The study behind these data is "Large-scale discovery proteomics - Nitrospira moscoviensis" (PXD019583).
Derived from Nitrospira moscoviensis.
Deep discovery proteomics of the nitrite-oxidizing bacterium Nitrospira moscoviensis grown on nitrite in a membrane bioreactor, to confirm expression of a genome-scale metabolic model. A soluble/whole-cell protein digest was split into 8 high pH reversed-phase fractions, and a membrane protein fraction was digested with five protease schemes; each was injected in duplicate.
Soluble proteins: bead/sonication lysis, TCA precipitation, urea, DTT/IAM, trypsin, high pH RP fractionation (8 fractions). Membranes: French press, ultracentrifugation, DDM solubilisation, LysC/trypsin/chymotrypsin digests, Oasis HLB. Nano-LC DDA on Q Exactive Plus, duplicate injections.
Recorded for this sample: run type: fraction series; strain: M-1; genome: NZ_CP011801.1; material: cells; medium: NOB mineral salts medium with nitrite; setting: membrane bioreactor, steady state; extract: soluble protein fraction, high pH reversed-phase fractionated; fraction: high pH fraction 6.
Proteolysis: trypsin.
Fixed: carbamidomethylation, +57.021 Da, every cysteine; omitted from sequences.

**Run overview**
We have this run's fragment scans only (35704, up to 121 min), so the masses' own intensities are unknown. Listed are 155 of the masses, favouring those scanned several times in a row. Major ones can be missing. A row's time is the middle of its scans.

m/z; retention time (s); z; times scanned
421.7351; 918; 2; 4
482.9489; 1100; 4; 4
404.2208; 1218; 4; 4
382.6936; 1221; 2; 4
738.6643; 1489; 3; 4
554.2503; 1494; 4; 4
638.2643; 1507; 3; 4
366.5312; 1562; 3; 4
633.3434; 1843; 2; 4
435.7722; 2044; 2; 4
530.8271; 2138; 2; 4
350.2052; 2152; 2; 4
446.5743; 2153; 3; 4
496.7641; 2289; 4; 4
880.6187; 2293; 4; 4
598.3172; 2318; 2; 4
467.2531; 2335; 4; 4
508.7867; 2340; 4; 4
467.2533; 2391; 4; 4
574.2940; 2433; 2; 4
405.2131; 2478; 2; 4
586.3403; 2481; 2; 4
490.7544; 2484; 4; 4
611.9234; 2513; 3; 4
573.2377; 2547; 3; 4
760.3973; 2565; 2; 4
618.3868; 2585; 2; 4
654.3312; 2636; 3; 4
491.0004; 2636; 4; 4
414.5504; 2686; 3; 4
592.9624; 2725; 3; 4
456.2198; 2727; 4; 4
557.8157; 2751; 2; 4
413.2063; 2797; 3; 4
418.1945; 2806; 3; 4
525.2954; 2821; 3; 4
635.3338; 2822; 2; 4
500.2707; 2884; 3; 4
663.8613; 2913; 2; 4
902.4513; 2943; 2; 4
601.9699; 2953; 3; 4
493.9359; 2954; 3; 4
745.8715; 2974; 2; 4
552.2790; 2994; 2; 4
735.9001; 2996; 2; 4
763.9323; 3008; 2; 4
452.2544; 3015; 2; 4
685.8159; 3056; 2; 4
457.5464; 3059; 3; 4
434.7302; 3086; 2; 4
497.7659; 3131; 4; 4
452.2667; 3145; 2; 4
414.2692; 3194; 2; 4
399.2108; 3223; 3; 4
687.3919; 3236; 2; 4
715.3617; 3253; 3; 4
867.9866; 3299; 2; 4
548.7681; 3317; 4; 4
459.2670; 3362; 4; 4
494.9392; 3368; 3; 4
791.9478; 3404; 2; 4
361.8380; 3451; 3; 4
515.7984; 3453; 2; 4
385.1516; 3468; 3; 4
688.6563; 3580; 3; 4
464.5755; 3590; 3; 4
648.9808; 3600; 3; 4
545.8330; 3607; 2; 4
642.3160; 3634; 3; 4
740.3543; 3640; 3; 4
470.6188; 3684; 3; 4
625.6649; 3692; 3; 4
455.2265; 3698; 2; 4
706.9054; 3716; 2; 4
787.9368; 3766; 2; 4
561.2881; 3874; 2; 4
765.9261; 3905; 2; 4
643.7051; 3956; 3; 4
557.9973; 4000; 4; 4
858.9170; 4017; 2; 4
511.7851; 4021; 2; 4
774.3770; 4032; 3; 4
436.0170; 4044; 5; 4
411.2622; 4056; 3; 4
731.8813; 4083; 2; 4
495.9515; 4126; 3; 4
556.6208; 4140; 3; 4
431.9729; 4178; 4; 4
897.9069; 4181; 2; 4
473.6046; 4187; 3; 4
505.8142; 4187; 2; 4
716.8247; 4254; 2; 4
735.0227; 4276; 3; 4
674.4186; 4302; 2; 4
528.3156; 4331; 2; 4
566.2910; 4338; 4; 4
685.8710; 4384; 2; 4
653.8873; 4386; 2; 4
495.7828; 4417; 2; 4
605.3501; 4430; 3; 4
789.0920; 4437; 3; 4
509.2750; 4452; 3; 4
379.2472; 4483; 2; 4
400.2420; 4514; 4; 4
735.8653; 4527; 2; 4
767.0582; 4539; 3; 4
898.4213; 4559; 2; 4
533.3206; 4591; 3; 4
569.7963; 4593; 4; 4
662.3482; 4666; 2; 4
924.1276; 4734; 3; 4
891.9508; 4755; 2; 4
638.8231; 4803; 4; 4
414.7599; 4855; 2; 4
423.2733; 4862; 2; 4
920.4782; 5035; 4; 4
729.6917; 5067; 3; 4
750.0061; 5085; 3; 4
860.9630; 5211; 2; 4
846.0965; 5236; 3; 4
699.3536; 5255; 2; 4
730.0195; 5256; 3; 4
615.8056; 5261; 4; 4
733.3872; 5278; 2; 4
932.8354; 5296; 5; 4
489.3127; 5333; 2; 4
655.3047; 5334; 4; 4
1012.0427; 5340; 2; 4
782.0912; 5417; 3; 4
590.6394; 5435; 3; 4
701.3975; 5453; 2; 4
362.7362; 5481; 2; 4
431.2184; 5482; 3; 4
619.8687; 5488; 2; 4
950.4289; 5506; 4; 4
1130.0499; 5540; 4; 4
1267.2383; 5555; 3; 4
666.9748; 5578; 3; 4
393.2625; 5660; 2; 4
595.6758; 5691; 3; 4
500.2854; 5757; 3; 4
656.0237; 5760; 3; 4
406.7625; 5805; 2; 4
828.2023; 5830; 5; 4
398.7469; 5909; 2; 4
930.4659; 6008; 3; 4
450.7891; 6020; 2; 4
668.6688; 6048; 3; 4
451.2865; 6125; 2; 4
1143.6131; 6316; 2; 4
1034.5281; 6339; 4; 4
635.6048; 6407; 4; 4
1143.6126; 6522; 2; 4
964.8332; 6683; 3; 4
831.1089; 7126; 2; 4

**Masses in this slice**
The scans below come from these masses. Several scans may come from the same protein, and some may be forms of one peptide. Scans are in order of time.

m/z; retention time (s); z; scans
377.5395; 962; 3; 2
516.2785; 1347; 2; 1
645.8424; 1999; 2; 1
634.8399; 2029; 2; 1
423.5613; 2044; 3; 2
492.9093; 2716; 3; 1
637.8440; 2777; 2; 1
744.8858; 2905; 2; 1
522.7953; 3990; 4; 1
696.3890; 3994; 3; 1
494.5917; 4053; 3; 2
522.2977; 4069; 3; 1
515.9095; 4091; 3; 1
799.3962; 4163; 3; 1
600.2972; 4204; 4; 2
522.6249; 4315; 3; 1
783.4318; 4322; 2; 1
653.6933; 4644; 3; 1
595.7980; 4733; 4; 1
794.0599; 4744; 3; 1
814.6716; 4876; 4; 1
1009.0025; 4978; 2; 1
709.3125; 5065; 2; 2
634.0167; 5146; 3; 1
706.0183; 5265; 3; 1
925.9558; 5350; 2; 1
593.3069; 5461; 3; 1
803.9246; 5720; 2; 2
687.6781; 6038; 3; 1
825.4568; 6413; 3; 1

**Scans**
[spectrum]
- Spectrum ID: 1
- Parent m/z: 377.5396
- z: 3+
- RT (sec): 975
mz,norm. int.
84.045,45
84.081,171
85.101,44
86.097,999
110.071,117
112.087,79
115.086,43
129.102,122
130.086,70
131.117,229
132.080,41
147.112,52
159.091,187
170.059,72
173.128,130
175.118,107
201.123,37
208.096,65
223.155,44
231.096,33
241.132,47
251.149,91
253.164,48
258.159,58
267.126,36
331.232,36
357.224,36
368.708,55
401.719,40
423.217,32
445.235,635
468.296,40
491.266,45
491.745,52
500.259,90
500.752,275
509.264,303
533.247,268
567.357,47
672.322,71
Marked peaks:
- 86.097: imm L/I
- 445.235: y7^2
- 509.264: y8^2
- 500.752: y8-17^2
- 533.247: y4
- 173.128: int(SL-28)
- 175.118: y1
- 500.259: y8-18^2
- 112.087: imm R-17
- 672.322: y5-17
- 84.045: imm Q-17
- 401.719: y6^2
- 201.123: int(SL)
- 267.126: y4^2
- 357.224: int(SLR)
Putative peptide: LQSLRPCTR
Conf.: high, 99%

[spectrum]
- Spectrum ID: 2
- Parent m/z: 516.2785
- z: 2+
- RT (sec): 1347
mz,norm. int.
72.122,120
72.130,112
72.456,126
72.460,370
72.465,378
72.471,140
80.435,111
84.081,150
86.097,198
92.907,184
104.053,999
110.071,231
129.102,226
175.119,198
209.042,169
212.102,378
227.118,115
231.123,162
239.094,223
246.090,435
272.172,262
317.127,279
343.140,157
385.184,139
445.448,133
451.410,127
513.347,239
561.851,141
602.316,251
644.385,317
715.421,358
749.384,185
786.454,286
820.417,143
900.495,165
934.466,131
Marked peaks:
- 104.053: imm M
- 246.090: b2
- 715.421: y6
- 644.385: y5
- 786.454: y7
- 317.127: b3
- 272.172: y2
- 513.347: y4
- 86.097: imm L/I
- 175.119: y1
- 900.495: y8
- 84.081: imm K-17
Putative peptide: MNAAMLKPR
Conf.: fairly high, 90%

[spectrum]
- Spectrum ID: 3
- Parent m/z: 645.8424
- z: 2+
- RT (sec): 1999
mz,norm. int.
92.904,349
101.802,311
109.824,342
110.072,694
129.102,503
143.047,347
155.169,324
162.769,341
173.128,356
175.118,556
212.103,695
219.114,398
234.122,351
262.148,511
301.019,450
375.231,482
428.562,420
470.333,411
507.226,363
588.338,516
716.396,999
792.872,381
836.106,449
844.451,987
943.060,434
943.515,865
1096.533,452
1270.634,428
Marked peaks:
- 716.396: y6
- 844.451: y7
- 943.515: y8
- 175.118: y1
- 588.338: y5
- 262.148: y2
- 375.231: y3
- 173.128: a2
Putative peptide: ISM[+15.9949]VQQNVLSR
Conf.: high, 99%

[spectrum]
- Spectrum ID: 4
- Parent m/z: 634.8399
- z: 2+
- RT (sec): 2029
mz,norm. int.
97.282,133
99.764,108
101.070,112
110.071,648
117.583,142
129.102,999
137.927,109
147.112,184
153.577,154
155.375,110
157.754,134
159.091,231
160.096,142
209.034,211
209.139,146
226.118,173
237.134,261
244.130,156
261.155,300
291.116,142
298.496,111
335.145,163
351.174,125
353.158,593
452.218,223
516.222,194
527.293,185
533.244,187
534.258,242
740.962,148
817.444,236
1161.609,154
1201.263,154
Marked peaks:
- 129.102: y1-18
- 110.071: imm H
- 353.158: b3
- 261.155: y2
- 237.134: int(HV)
- 534.258: y4
- 817.444: y7
- 159.091: imm W
- 452.218: b4
- 527.293: y9^2
- 147.112: y1
- 335.145: b3-18
- 244.130: y2-17
- 209.139: int(HV-28)
- 351.174: int(NHV)
Putative peptide: TNHVIAVSWNK
Conf.: high, 99%

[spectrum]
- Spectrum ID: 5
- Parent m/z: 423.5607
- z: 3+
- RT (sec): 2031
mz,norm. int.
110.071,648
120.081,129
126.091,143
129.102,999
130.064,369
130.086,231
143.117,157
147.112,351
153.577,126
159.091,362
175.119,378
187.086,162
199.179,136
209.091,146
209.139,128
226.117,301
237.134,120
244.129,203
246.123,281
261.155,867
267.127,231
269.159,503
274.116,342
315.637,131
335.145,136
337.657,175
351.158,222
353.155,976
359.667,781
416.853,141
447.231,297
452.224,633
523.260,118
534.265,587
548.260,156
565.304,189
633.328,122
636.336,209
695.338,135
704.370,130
Same neutral mass as scan 4, in a different charge state and at about the same time. Shared peaks include that scan's b3, b4, y1, y2 and y4.
Marked peaks:
- 129.102: y1-18
- 353.155: b3
- 261.155: y2
- 110.071: imm H
- 452.224: b4
- 534.265: y4
- 159.091: imm W
- 147.112: y1
- 274.116: int(SW)
- 447.231: y3
- 246.123: int(SW-28)
- 130.086: y1-17
- 244.129: y2-17
- 565.304: b5
- 335.145: b3-18
- 704.370: y6
- 209.139: int(HV-28)
- 633.328: y5
- 237.134: int(HV)
Putative peptide: TNHVIAVSWNK
Conf.: high, 99%

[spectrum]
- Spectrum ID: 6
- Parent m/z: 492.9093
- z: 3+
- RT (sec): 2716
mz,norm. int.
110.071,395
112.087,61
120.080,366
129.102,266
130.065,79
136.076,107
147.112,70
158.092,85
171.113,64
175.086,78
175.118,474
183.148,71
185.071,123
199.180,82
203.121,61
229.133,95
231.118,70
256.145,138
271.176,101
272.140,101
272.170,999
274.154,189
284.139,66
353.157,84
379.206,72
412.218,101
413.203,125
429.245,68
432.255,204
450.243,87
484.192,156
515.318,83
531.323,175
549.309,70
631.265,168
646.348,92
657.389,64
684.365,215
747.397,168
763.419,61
Marked peaks:
- 175.118: y1
- 110.071: imm H
- 120.080: imm F
- 432.255: y4
- 531.323: y5
- 631.265: b6
- 747.397: y7
- 484.192: b5
- 646.348: y6
- 158.092: y1-17
- 353.157: b4
- 112.087: imm R-17
Putative peptide: HSGAMFVTDVAVSR
Conf.: high, 99%

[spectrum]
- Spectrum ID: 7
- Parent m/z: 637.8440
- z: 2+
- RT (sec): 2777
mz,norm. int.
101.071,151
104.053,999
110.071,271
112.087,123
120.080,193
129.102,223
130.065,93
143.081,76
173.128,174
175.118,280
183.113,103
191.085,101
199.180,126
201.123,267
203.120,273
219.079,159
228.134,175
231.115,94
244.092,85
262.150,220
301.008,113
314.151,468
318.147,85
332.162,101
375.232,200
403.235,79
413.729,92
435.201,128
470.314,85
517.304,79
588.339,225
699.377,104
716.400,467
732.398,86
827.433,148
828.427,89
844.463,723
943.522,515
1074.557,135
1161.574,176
Relative to scan 3, this peptide measures about 16.00 Da lighter. Recurring here: that scan's y1, y2, y3, y5, y6, y7 and y8.
Marked peaks:
- 104.053: imm M
- 844.463: y7
- 943.522: y8
- 314.151: b3-18
- 716.400: y6
- 175.118: y1
- 203.120: int(MV-28)
- 201.123: b2
- 588.339: y5
- 262.150: y2
- 375.232: y3
- 228.134: int(VQ)
- 173.128: a2
- 219.079: int(SM)
- 101.071: imm Q
- 827.433: y7-17
- 1074.557: y9
- 112.087: imm R-17
- 699.377: y6-17
- 183.113: b2-18
- 191.085: int(SM-28)
- 332.162: b3
- 231.115: int(MV)
- 413.729: y7-18^2
- 318.147: int(SMV)
Putative peptide: ISMVQQNVLSR
Conf.: high, 99%

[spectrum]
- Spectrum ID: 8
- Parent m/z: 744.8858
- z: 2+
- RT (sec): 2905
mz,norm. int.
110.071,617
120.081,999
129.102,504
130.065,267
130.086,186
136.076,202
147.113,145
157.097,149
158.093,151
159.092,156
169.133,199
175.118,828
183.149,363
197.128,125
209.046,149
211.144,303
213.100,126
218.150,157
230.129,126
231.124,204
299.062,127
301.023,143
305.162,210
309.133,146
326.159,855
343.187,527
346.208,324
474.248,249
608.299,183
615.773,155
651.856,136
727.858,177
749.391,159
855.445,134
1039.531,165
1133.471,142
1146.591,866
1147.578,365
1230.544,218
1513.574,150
Marked peaks:
- 120.081: imm F
- 1146.591: y10
- 326.159: b2-17
- 175.118: y1
- 343.187: b2
- 305.162: y2-17
- 1039.531: b9
- 749.391: y6
- 159.092: imm W
- 158.093: y1-17
- 651.856: y11^2
Putative peptide: WRPNSVVAEQFR
Conf.: fairly high, 90%

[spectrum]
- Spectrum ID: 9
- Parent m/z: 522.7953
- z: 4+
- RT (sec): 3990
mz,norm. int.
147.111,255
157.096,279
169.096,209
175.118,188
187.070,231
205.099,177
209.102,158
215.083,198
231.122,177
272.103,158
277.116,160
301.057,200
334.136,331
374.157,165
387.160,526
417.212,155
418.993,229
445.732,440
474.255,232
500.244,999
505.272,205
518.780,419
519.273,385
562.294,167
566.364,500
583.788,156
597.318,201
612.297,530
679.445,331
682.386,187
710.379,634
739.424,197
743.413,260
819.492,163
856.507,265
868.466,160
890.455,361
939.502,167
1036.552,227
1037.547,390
Marked peaks:
- 566.364: b6
- 518.780: y9^2
- 1037.547: y9 isotope
- 679.445: b7
- 147.111: y1
- 1036.552: y9
- 169.096: b4-17^2
- 739.424: y6
- 939.502: y8
- 562.294: y10^2
- 868.466: y7
Putative peptide: AGKPVILVDASPAEAAFFRK via the M+1 peak
Conf.: fairly high, 90%

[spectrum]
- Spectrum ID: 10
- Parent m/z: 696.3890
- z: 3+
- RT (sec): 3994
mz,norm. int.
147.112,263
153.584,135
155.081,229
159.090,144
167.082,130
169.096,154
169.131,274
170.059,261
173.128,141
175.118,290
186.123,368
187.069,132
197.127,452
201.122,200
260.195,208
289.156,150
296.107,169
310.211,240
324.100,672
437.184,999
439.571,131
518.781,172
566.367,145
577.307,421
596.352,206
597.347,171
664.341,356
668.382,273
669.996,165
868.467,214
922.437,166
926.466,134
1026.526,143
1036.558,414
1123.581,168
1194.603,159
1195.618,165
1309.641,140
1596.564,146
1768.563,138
Marked peaks:
- 1036.558: y9
- 668.382: y5
- 147.112: y1
- 310.211: int(PVI)
- 868.467: y7
- 518.781: y9^2
- 597.347: y4
- 1123.581: y10
- 1194.603: y11
- 169.096: b4-17^2
- 566.367: b6
- 1309.641: y12
Putative peptide: AGKPVILVDASPAEAAFFRK
Conf.: fairly high, 90%

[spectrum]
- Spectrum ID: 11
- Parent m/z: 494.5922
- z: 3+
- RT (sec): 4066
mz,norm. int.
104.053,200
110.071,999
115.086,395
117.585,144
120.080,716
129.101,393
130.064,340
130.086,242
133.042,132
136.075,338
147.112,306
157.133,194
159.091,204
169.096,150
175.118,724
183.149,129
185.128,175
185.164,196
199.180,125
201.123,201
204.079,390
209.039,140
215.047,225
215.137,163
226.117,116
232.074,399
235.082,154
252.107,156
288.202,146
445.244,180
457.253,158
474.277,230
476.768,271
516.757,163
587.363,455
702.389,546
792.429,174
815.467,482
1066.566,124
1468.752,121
Marked peaks:
- 110.071: imm H
- 175.118: y1
- 702.389: y5
- 815.467: y6
- 587.363: y4
- 232.074: b2
- 204.079: a2
- 476.768: y7^2
- 474.277: y3
- 159.091: imm W
- 157.133: int(AL-28)
- 185.128: int(AL)
- 457.253: y3-17
- 252.107: int(NH)
- 288.202: y2
- 133.042: imm C(cam)
- 1066.566: y8
Putative peptide: ACALNHLDIWIR
Conf.: high, 99%

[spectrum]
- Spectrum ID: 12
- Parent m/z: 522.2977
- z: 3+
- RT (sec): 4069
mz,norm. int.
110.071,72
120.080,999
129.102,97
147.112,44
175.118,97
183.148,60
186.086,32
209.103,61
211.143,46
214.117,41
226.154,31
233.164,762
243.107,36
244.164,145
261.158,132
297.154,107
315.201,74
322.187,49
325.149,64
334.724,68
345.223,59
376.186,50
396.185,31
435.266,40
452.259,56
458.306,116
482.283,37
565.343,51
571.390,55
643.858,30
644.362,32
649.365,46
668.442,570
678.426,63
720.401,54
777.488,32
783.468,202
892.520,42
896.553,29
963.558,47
Marked peaks:
- 120.080: imm F
- 233.164: a2
- 244.164: y2
- 261.158: b2
- 129.102: y1-18
- 315.201: y3
- 110.071: imm H
- 678.426: y6
- 209.103: int(HA)
- 452.259: y4
- 565.343: y5
- 322.187: int(LHA)
- 963.558: y9
- 147.112: y1
- 892.520: y8
- 214.117: int(GGV)
- 435.266: int(LLHA)
- 482.283: y9^2
- 243.107: int(QGG)
- 186.086: int(QG)
- 777.488: y7
- 644.362: y13-18^2 isotope
- 226.154: y2-18
- 643.858: y13-18^2
Putative peptide: FIQGGVADVLLHAPK
Conf.: high, 99%
Likely interfering peptide: FLDPIIAVR, charge 2, m/z 522.31; its peaks: y1 175.118, y3 345.223, b3 376.186, y4 458.306, y5 571.390, y6 668.442, y7 783.468, y8 896.553

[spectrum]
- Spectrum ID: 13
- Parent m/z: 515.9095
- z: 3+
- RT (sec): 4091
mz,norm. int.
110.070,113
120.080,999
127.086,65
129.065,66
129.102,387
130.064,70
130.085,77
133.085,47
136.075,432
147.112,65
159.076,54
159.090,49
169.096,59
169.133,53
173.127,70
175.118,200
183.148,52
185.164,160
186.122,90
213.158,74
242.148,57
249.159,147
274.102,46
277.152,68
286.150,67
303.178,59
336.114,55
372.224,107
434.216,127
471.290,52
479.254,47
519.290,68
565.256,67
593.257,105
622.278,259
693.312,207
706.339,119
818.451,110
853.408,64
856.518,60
Marked peaks:
- 120.080: imm F
- 136.075: imm Y
- 622.278: y5
- 693.312: y6
- 175.118: y1
- 434.216: y3
- 706.339: b6
- 593.257: b5
- 565.256: y4
- 286.150: y2-17
- 129.065: int(AG)
- 853.408: b7
- 303.178: y2
Putative peptide: KEGYDLFAGMMQR
Conf.: high, 99%

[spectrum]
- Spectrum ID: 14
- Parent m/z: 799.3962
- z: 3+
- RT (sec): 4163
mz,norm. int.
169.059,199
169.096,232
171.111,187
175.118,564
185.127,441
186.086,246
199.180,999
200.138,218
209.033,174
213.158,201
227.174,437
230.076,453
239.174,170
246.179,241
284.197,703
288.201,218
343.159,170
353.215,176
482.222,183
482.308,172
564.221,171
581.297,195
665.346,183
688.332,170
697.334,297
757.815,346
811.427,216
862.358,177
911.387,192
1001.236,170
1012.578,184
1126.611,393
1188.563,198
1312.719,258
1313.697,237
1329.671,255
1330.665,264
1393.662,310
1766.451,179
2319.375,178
Marked peaks:
- 199.180: a2
- 284.197: b3
- 227.174: b2
- 1393.662: y12
- 697.334: y12^2
- 1330.665: y12-64 isotope
- 1329.671: y12-64
- 246.179: y2
- 482.308: y4
- 343.159: int(DNL)
- 688.332: y12-18^2
Putative peptide: LLGVDNLYDPANMDM[+15.9949]VHHVVK
Conf.: low, 55%
Close rivals: LLGVDNLYDPANM[+15.9949]DMVHHVVK (very low, 35%)

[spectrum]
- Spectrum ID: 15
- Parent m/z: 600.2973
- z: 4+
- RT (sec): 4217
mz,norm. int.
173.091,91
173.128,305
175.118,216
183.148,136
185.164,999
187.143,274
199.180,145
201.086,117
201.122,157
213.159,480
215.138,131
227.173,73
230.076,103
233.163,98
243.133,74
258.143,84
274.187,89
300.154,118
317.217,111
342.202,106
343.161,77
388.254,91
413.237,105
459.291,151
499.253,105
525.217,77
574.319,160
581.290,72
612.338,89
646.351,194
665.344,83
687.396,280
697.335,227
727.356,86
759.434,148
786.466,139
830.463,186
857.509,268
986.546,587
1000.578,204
Marked peaks: -
Putative peptide: unknown

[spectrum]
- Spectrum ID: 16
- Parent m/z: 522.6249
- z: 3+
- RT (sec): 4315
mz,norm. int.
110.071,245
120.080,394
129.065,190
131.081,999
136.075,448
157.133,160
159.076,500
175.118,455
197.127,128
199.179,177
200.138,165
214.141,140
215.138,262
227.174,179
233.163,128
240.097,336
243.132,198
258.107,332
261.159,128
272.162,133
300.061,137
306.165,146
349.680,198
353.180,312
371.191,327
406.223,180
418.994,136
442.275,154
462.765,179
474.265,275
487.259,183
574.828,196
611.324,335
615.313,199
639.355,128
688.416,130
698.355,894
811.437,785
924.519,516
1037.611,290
Marked peaks:
- 131.081: a2
- 698.355: y6
- 811.437: y7
- 924.519: y8
- 159.076: b2
- 175.118: y1
- 240.097: int(EQ-18)
- 611.324: y5
- 258.107: int(EQ)
- 371.191: int(IEQ)
- 353.180: int(IEQ-18)
- 1037.611: y9
- 474.265: y4
- 215.138: int(IE-28)
- 110.071: imm H
- 349.680: y6^2
- 243.132: int(IE)
- 574.828: y10-17^2
- 406.223: y7^2
- 462.765: y8^2
- 227.174: int(LL)
- 199.179: int(LL-28)
- 306.165: y5^2
- 272.162: b3
Putative peptide: SAIEQLLLSHAVER
Conf.: high, 99%

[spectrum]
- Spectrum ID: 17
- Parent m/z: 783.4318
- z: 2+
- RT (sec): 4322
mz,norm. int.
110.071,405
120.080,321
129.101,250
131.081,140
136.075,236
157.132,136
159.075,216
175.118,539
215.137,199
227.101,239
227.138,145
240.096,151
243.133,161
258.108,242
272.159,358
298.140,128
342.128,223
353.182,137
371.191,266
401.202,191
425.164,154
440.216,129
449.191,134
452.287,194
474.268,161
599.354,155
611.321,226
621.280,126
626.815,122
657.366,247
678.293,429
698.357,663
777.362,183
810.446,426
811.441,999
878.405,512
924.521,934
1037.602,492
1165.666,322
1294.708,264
Same neutral mass as scan 16, in a different charge state and at about the same time. The peaks in common include that scan's b3, y1, y4, y5, y6, y7, y8 and y9.
Marked peaks:
- 811.441: y7
- 924.521: y8
- 698.357: y6
- 175.118: y1
- 1037.602: y9
- 110.071: imm H
- 272.159: b3
- 1165.666: y10
- 371.191: int(IEQ)
- 1294.708: y11
- 258.108: int(EQ)
- 611.321: y5
- 159.075: b2
- 215.137: int(IE-28)
- 401.202: b4
- 243.133: int(IE)
- 474.268: y4
- 240.096: int(EQ-18)
- 131.081: a2
- 353.182: int(IEQ-18)
Putative peptide: SAIEQLLLSHAVER
Conf.: high, 99%

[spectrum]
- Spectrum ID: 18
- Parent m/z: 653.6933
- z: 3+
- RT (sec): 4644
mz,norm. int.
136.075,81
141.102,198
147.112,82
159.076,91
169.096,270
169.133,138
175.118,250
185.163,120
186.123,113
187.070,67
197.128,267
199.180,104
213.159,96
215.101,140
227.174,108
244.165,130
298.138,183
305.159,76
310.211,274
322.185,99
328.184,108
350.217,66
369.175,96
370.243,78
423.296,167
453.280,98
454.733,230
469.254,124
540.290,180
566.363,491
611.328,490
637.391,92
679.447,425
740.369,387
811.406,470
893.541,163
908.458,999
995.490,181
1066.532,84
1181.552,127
Against scan 10, this peptide measures about 128.09 Da lighter. Shared peaks include scan 10's b6. Moved by the same mass, divided by the ion's charge: that scan's y4 to 469.254 (y3 here), y5 to 540.290 (y4 here), y7 to 740.369 (y6 here), y9 to 908.458 (y8 here), y9^2 to 454.733 (y8^2 here).
Marked peaks:
- 908.458: y8
- 566.363: b6
- 611.328: y5
- 811.406: y7
- 679.447: b7
- 740.369: y6
- 310.211: int(PVI)
- 169.096: b4-17^2
- 197.128: int(PV)
- 175.118: y1
- 454.733: y8^2
- 298.138: int(PAE)
- 995.490: y9
- 540.290: y4
- 423.296: int(PVIL)
- 893.541: b9
- 215.101: int(VD)
- 169.133: int(PV-28)
- 1181.552: y11
- 469.254: y3
- 185.163: int(VI-28)
- 186.123: int(GK)
- 227.174: int(IL)
- 328.184: int(LVD)
- 199.180: int(IL-28)
- 322.185: y2
- 453.280: b5
- 369.175: int(PAEA)
- 213.159: int(VI)
- 637.391: int(PVILVD)
- 159.076: int(AS)
- 1066.532: y10
- 305.159: y2-17
- 187.070: int(DA)
Putative peptide: AGKPVILVDASPAEAAFFR
Conf.: high, 99%

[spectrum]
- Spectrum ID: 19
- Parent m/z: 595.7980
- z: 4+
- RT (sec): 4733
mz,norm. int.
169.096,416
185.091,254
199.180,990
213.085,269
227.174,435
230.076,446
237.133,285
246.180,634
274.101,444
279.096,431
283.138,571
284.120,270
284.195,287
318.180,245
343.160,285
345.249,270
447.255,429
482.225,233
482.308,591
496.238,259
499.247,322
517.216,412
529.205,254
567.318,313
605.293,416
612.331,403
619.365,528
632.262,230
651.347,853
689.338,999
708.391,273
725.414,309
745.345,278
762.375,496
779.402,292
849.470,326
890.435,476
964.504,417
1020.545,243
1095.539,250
Marked peaks:
- 689.338: y12^2
- 199.180: a2
- 246.180: y2
- 482.308: y4
- 283.138: int(PAN)
- 619.365: y5
- 230.076: int(DN)
- 227.174: b2
- 279.096: int(YD)
- 964.504: y8
- 169.096: int(PA)
- 605.293: y10^2
- 612.331: b6
- 849.470: y7
- 725.414: b7
- 284.195: b3
- 237.133: int(VH)
- 343.160: int(DNL)
- 708.391: b7-17
- 345.249: y3
- 284.120: int(DPA)
- 213.085: int(DP)
- 529.205: int(PANMD)
- 185.091: int(DP-28)
- 1095.539: y9
Putative peptide: LLGVDNLYDPANMDMVHHVVK
Conf.: high, 99%
Likely interfering peptide: SADATGFLLQQGFSNVK, charge 3, m/z 594.97; its peaks: b3 274.101, y4 447.255, y7 779.402, y9 1020.545

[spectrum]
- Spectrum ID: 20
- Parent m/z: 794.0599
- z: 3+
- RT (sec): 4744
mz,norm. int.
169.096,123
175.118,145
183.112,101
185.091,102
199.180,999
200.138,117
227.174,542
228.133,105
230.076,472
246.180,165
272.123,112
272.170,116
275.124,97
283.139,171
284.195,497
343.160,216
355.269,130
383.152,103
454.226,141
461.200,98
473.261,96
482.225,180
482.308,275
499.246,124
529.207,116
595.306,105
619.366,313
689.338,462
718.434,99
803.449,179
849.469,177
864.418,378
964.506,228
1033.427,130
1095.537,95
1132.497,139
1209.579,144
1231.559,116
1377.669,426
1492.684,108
Same neutral mass as scan 19, in a different charge state and at about the same time. Recurring here: that scan's b3, y2, y4, y5, y7, y8, y9 and y12^2.
Marked peaks:
- 199.180: a2
- 227.174: b2
- 284.195: b3
- 230.076: int(DN)
- 689.338: y12^2
- 1377.669: y12
- 619.366: y5
- 482.308: y4
- 964.506: y8
- 343.160: int(DNL)
- 849.469: y7
- 283.139: int(PAN)
- 246.180: y2
- 1209.579: y10
- 169.096: int(PA)
- 200.138: int(NL-28)
- 529.207: int(PANMD)
- 272.123: int(GVD)
- 1492.684: y13
- 595.306: b6-17
- 228.133: int(NL)
- 718.434: y6
- 275.124: int(HH)
- 473.261: int(VHHV)
- 1095.537: y9
Putative peptide: LLGVDNLYDPANMDMVHHVVK
Conf.: high, 99%

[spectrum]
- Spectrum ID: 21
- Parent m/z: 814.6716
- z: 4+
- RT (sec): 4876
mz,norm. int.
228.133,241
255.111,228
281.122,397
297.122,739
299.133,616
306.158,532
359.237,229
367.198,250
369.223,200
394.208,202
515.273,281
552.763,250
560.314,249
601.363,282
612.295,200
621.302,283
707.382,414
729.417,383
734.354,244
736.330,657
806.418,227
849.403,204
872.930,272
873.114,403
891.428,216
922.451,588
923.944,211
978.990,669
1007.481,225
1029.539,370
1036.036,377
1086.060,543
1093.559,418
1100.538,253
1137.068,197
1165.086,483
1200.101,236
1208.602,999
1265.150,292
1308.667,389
Marked peaks:
- 1208.602: y21^2
- 978.990: y16^2
- 299.133: int(PNS)
- 922.451: y15^2
- 1086.060: y18^2
- 1165.086: y20^2
- 281.122: int(PNS-18)
- 1308.667: y23^2
- 729.417: y6
- 1029.539: y8
- 1265.150: y22^2
- 601.363: y5
- 515.273: y8^2
- 872.930: y14^2
- 228.133: b3
- 1200.101: y21-17^2
- 359.237: y3
Putative peptide: GVAPNSLSLSGTTLLVSNRNEDYHQLEALR via the M+1 peak
Conf.: fairly high, 85%
Close rivals: none of these (very low, 15%)

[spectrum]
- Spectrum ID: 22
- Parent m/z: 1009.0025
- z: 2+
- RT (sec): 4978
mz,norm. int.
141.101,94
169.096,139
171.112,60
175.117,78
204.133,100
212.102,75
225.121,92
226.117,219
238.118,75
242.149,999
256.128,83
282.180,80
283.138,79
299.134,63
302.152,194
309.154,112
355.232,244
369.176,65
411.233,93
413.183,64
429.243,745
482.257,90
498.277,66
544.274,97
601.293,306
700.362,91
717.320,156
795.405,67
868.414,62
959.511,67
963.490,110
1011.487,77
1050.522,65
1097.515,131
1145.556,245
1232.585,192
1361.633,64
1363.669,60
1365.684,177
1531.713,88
Marked peaks:
- 242.149: b2
- 429.243: y4
- 601.293: y6
- 1145.556: y11
- 355.232: b3
- 226.117: int(PQ)
- 302.152: int(IMG)
- 1232.585: y12
- 204.133: y2
- 544.274: y5
- 411.233: y4-18
- 225.121: b2-17
- 700.362: y7
- 1531.713: y15
- 283.138: int(PQG)
- 212.102: int(PN)
- 369.176: int(VGDP)
- 1361.633: y13
- 299.134: int(SPN)
- 171.112: int(GL)
Putative peptide: IQIMGLESPNSFVGDPQGK
Conf.: high, 99%

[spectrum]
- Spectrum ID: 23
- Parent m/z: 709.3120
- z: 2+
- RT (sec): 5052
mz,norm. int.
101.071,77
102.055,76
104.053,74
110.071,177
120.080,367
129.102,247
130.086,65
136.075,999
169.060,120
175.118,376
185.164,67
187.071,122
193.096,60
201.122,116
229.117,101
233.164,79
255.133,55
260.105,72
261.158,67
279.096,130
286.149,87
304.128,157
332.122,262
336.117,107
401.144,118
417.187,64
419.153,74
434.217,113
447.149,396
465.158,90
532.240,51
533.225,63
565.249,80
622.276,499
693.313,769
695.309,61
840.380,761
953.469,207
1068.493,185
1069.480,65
Against scan 13, this peptide measures about 128.10 Da lighter. Shared peaks include that scan's y1, y3, y4, y5 and y6. Shifted by that mass: that scan's b5 to 465.158 (b4 here).
Marked peaks:
- 136.075: imm Y
- 693.313: y6
- 840.380: y7
- 622.276: y5
- 447.149: b4-18
- 175.118: y1
- 120.080: imm F
- 332.122: b3-18
- 953.469: y8
- 1068.493: y9
- 279.096: int(YD)
- 187.071: b2
- 169.060: b2-18
- 201.122: int(DL-28)
- 434.217: y3
- 336.117: int(GYD)
- 229.117: int(DL)
- 465.158: b4
- 286.149: y2-17
- 565.249: y4
- 233.164: int(LF-28)
- 101.071: imm Q
- 102.055: a1
- 104.053: imm M
- 260.105: int(MQ)
- 261.158: int(LF)
- 417.187: y3-17
Putative peptide: EGYDLFAGMMQR
Conf.: high, 99%

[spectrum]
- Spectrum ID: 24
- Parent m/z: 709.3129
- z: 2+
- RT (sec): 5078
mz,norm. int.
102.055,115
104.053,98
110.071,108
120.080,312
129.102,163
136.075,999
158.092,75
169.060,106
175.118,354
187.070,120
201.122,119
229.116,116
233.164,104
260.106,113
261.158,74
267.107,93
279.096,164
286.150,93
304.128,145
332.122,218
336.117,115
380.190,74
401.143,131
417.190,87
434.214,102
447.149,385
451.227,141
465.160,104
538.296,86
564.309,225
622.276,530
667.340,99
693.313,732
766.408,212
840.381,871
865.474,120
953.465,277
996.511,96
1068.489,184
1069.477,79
Same precursor as scan 23 and at about the same time. Recurring here: that scan's b4, y1, y3, y5, y6, y7, y8 and y9.
Marked peaks:
- 136.075: imm Y
- 840.381: y7
- 693.313: y6
- 622.276: y5
- 447.149: b4-18
- 175.118: y1
- 120.080: imm F
- 953.465: y8
- 332.122: b3-18
- 1068.489: y9
- 279.096: int(YD)
- 187.070: b2
- 201.122: int(DL-28)
- 229.116: int(DL)
- 336.117: int(GYD)
- 102.055: a1
- 260.106: int(MQ)
- 169.060: b2-18
- 465.160: b4
- 233.164: int(LF-28)
- 434.214: y3
- 104.053: imm M
- 286.150: y2-17
- 417.190: y3-17
- 158.092: y1-17
- 261.158: int(LF)
Putative peptide: EGYDLFAGMMQR
Conf.: high, 99%
Likely interfering peptide: EHIALPVNEQMVVELYSR, charge 3, m/z 709.70; its peaks: b2 267.107, b3 380.190, b4 451.227, y4 538.296, b5 564.309, y5 667.340, y6 766.408, y7 865.474, y8 996.511

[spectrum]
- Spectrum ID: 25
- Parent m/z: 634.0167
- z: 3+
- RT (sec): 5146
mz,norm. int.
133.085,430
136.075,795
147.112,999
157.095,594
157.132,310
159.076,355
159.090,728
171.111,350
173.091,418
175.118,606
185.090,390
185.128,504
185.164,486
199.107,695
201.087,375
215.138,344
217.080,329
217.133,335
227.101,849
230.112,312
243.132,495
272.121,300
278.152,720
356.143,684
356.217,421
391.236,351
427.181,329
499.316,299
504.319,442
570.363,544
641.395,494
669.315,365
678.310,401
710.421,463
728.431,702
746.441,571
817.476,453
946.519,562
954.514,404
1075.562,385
Marked peaks:
- 147.112: y1
- 278.152: y2
- 728.431: b8
- 356.143: int(PEE)
- 746.441: y6
- 946.519: y8
- 570.363: b6
- 641.395: b7
- 710.421: b8-18
- 817.476: y7
- 504.319: y4
- 356.217: int(IEL)
- 954.514: b10
- 1075.562: y9
- 391.236: y3
- 427.181: int(PEEA)
- 230.112: int(SAA)
- 499.316: b5
Putative peptide: KLVSAAASPEEAIELIMK
Conf.: high, 99%

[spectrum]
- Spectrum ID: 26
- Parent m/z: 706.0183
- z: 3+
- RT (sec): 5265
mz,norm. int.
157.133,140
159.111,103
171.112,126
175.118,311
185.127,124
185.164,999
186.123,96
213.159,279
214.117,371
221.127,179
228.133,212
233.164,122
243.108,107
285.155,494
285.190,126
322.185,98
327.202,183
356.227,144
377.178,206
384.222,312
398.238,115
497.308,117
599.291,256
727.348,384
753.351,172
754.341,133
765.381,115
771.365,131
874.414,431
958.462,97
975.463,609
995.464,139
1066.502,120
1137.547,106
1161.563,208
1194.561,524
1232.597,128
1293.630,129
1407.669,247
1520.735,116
Marked peaks:
- 975.463: y7
- 874.414: y6
- 727.348: y5
- 175.118: y1
- 599.291: y4
- 1161.563: y9
- 377.178: int(TFQ)
- 753.351: b7-18
- 157.133: a2
- 771.365: b7
- 1232.597: y10
- 185.127: b2
- 322.185: y2
Putative peptide: IANENQTLASVTFQNYFR
Conf.: high, 99%
Likely interfering peptide: IVGGVAVINVGAATETEMKEK, charge 3, m/z 706.05; its peaks: b2 213.159, b4 327.202, b6 497.308, y6 765.381, y8 995.464, y9 1066.502, y11 1194.561, y12 1293.630, y13 1407.669

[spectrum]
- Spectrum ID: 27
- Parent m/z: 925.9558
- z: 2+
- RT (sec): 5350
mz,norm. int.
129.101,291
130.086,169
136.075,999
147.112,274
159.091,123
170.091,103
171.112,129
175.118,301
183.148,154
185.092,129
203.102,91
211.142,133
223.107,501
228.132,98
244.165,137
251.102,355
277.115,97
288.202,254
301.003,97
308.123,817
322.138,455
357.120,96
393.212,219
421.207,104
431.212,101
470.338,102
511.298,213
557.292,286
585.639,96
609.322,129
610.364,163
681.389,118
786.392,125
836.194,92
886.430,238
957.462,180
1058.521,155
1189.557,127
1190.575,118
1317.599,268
Marked peaks:
- 136.075: imm Y
- 308.123: b3
- 223.107: a2
- 251.102: b2
- 129.101: y1-18
- 147.112: y1
- 1317.599: y13
- 886.430: y8
- 393.212: a4
- 957.462: y9
- 130.086: y1-17
- 1058.521: y10
- 609.322: y5
- 171.112: int(GL)
- 1189.557: y11
- 421.207: b4
Putative peptide: SYGLLGAMTAGGYAEYVK
Conf.: fairly high, 90%

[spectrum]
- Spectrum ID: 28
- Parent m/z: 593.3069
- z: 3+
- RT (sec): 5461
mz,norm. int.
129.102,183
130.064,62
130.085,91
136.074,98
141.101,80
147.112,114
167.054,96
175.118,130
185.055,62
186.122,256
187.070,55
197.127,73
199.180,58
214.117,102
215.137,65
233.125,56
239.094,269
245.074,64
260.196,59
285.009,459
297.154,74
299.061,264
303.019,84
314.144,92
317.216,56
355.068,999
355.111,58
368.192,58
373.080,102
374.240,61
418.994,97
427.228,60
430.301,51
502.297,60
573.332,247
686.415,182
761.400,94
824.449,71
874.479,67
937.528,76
Marked peaks:
- 186.122: a2
- 573.332: y5
- 129.102: y1-18
- 686.415: y6
- 147.112: y1
- 214.117: b2
- 314.144: int(AQN)
- 130.085: y1-17
- 297.154: b3-18
- 374.240: y3
- 502.297: y4
- 427.228: int(IAQN)
- 260.196: y2
- 368.192: b4-18
Putative peptide: NVTAMFADEIIAQNIK
Conf.: fairly high, 90%

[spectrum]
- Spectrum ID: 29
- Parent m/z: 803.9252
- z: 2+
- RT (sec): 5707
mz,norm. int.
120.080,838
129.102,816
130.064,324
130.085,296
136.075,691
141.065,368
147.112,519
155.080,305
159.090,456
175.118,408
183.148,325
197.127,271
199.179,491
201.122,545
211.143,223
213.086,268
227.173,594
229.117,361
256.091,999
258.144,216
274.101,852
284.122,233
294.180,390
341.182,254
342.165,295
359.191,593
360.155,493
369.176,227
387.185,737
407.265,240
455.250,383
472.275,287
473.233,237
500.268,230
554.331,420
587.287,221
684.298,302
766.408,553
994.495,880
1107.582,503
Marked peaks:
- 256.091: b3-18
- 994.495: y9
- 274.101: b3
- 120.080: imm F
- 129.102: y1-18
- 387.185: b4
- 227.173: int(IL)
- 359.191: a4
- 766.408: y6
- 201.122: int(DI-28)
- 147.112: y1
- 1107.582: y10
- 360.155: int(PDF)
- 199.179: int(IL-28)
- 554.331: y4
- 294.180: y2
- 141.065: b2-18
- 229.117: int(DI)
- 130.085: y1-17
- 472.275: a5
- 213.086: int(PD)
- 407.265: y3
- 500.268: b5
- 369.176: b4-18
Putative peptide: GTDILLGGNPDFLFK
Conf.: high, 99%

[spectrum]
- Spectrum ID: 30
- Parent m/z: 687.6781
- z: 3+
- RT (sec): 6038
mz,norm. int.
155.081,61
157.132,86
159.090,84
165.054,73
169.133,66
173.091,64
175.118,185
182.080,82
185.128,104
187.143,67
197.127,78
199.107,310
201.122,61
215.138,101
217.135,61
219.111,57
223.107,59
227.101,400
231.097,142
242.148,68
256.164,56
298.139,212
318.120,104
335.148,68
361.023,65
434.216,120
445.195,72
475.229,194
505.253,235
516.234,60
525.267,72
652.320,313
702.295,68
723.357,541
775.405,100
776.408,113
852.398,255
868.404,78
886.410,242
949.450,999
Marked peaks:
- 949.450: y8
- 723.357: y6
- 227.101: int(PE)
- 652.320: y5
- 199.107: int(PE-28)
- 852.398: y7
- 886.410: b9
- 505.253: y4
- 298.139: int(PEA)
- 475.229: y8^2
- 175.118: y1
- 231.097: int(ET)
- 434.216: y3
- 318.120: y2-17
- 185.128: b2
- 215.138: int(TL)
- 157.132: a2
- 197.127: int(TL-18)
- 868.404: b9-18
- 525.267: b6-18
- 335.148: y2
- 187.143: int(TL-28)
- 219.111: int(AF)
- 256.164: b3
Putative peptide: LAAGETLDDILPEAFAVCR
Conf.: high, 99%

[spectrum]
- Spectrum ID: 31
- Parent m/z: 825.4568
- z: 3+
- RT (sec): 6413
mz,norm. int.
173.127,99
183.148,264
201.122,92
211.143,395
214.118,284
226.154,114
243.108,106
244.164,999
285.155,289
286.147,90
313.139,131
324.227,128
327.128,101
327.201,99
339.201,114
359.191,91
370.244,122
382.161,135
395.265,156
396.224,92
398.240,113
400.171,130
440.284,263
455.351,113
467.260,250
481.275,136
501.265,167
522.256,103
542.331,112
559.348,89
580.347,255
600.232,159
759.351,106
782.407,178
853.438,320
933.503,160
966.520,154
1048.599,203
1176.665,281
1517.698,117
Marked peaks: -
Putative peptide: unidentified

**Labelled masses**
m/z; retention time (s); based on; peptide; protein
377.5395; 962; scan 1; LQSLRPCTR; secA
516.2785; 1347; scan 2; MNAAMLKPR; non-specific protein-tyrosine kinase (A0A0K2GFR4)
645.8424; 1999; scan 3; ISM[+15.9949]VQQNVLSR; non-specific protein-tyrosine kinase (A0A0K2GFR4)
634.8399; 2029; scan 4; TNHVIAVSWNK; SMP-30/Gluconolactonase/LRE-like region domain-containing protein (A0A0K2G820)
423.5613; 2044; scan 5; TNHVIAVSWNK; SMP-30/Gluconolactonase/LRE-like region domain-containing protein (A0A0K2G820)
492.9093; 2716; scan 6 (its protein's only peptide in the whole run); HSGAMFVTDVAVSR; glnB (rests on one peptide)
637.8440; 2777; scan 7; ISMVQQNVLSR; non-specific protein-tyrosine kinase (A0A0K2GFR4)
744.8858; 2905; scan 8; WRPNSVVAEQFR; non-specific protein-tyrosine kinase (A0A0K2GFR4)
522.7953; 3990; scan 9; AGKPVILVDASPAEAAFFRK via the M+1 peak; Cytochrome (A0A0K2GJR4)
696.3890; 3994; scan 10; AGKPVILVDASPAEAAFFRK; Cytochrome (A0A0K2GJR4)
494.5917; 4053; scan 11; ACALNHLDIWIR; Putative NAD-dependent alcohol dehydrogenase (A0A0K2GB28)
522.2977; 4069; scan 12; FIQGGVADVLLHAPK; SMP-30/Gluconolactonase/LRE-like region domain-containing protein (A0A0K2G820)
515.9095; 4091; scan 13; KEGYDLFAGMMQR; secA
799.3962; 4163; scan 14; LLGVDNLYDPANMDM[+15.9949]VHHVVK (site uncertain); secA
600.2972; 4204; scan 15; unknown; -
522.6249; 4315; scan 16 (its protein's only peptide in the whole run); SAIEQLLLSHAVER; Uncharacterized protein (A0A0K2GDK2) (rests on one peptide)
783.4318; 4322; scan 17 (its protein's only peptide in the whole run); SAIEQLLLSHAVER; Uncharacterized protein (A0A0K2GDK2) (rests on one peptide)
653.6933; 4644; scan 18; AGKPVILVDASPAEAAFFR; Cytochrome (A0A0K2GJR4)
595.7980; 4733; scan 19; LLGVDNLYDPANMDMVHHVVK; secA
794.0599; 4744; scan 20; LLGVDNLYDPANMDMVHHVVK; secA
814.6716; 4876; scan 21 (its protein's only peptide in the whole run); GVAPNSLSLSGTTLLVSNRNEDYHQLEALR via the M+1 peak; 6-phosphogluconolactonase (A0A0K2GJN2) (rests on one peptide)
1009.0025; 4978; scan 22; IQIMGLESPNSFVGDPQGK; SMP-30/Gluconolactonase/LRE-like region domain-containing protein (A0A0K2G820)
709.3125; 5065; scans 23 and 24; EGYDLFAGMMQR; secA
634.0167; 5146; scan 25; KLVSAAASPEEAIELIMK; Cytochrome (A0A0K2GJR4)
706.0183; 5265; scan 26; IANENQTLASVTFQNYFR; secA
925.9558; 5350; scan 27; SYGLLGAMTAGGYAEYVK; Putative NAD-dependent alcohol dehydrogenase (A0A0K2GB28)
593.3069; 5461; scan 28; NVTAMFADEIIAQNIK; non-specific protein-tyrosine kinase (A0A0K2GFR4)
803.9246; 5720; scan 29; GTDILLGGNPDFLFK; secA
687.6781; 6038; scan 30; LAAGETLDDILPEAFAVCR; secA
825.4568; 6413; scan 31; unknown; -

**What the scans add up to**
- Scans 1, 13, 14, 19, 20, 23, 24, 26, 29 and 30: 7 peptides of Protein translocase subunit SecA (secA, A0A0K2G7Q5). These scans cover residues 54-72, 176-184, 293-313, 366-383, 511-525 and 816-828 of its 907 residues.
- Scans 2, 3, 7, 8 and 28: 4 peptides of non-specific protein-tyrosine kinase (NITMOv2_3413, A0A0K2GFR4). These scans cover residues 1-9, 74-84, 147-162 and 584-595 of its 802 residues.
- Scans 4, 5, 12 and 22: 3 peptides of SMP-30/Gluconolactonase/LRE-like region domain-containing protein (NITMOv2_0667, A0A0K2G820). These scans cover residues 45-63, 97-111 and 208-218 of its 348 residues.
- Scans 9, 10, 18 and 25: 3 peptides of Cytochrome (NITMOv2_4827, A0A0K2GJR4). These scans cover residues 118-137 and 141-158 of its 180 residues.
- Scans 11 and 27: 2 peptides of Putative NAD-dependent alcohol dehydrogenase (NITMOv2_1733, A0A0K2GB28). These scans cover residues 36-47 and 109-126 of its 342 residues.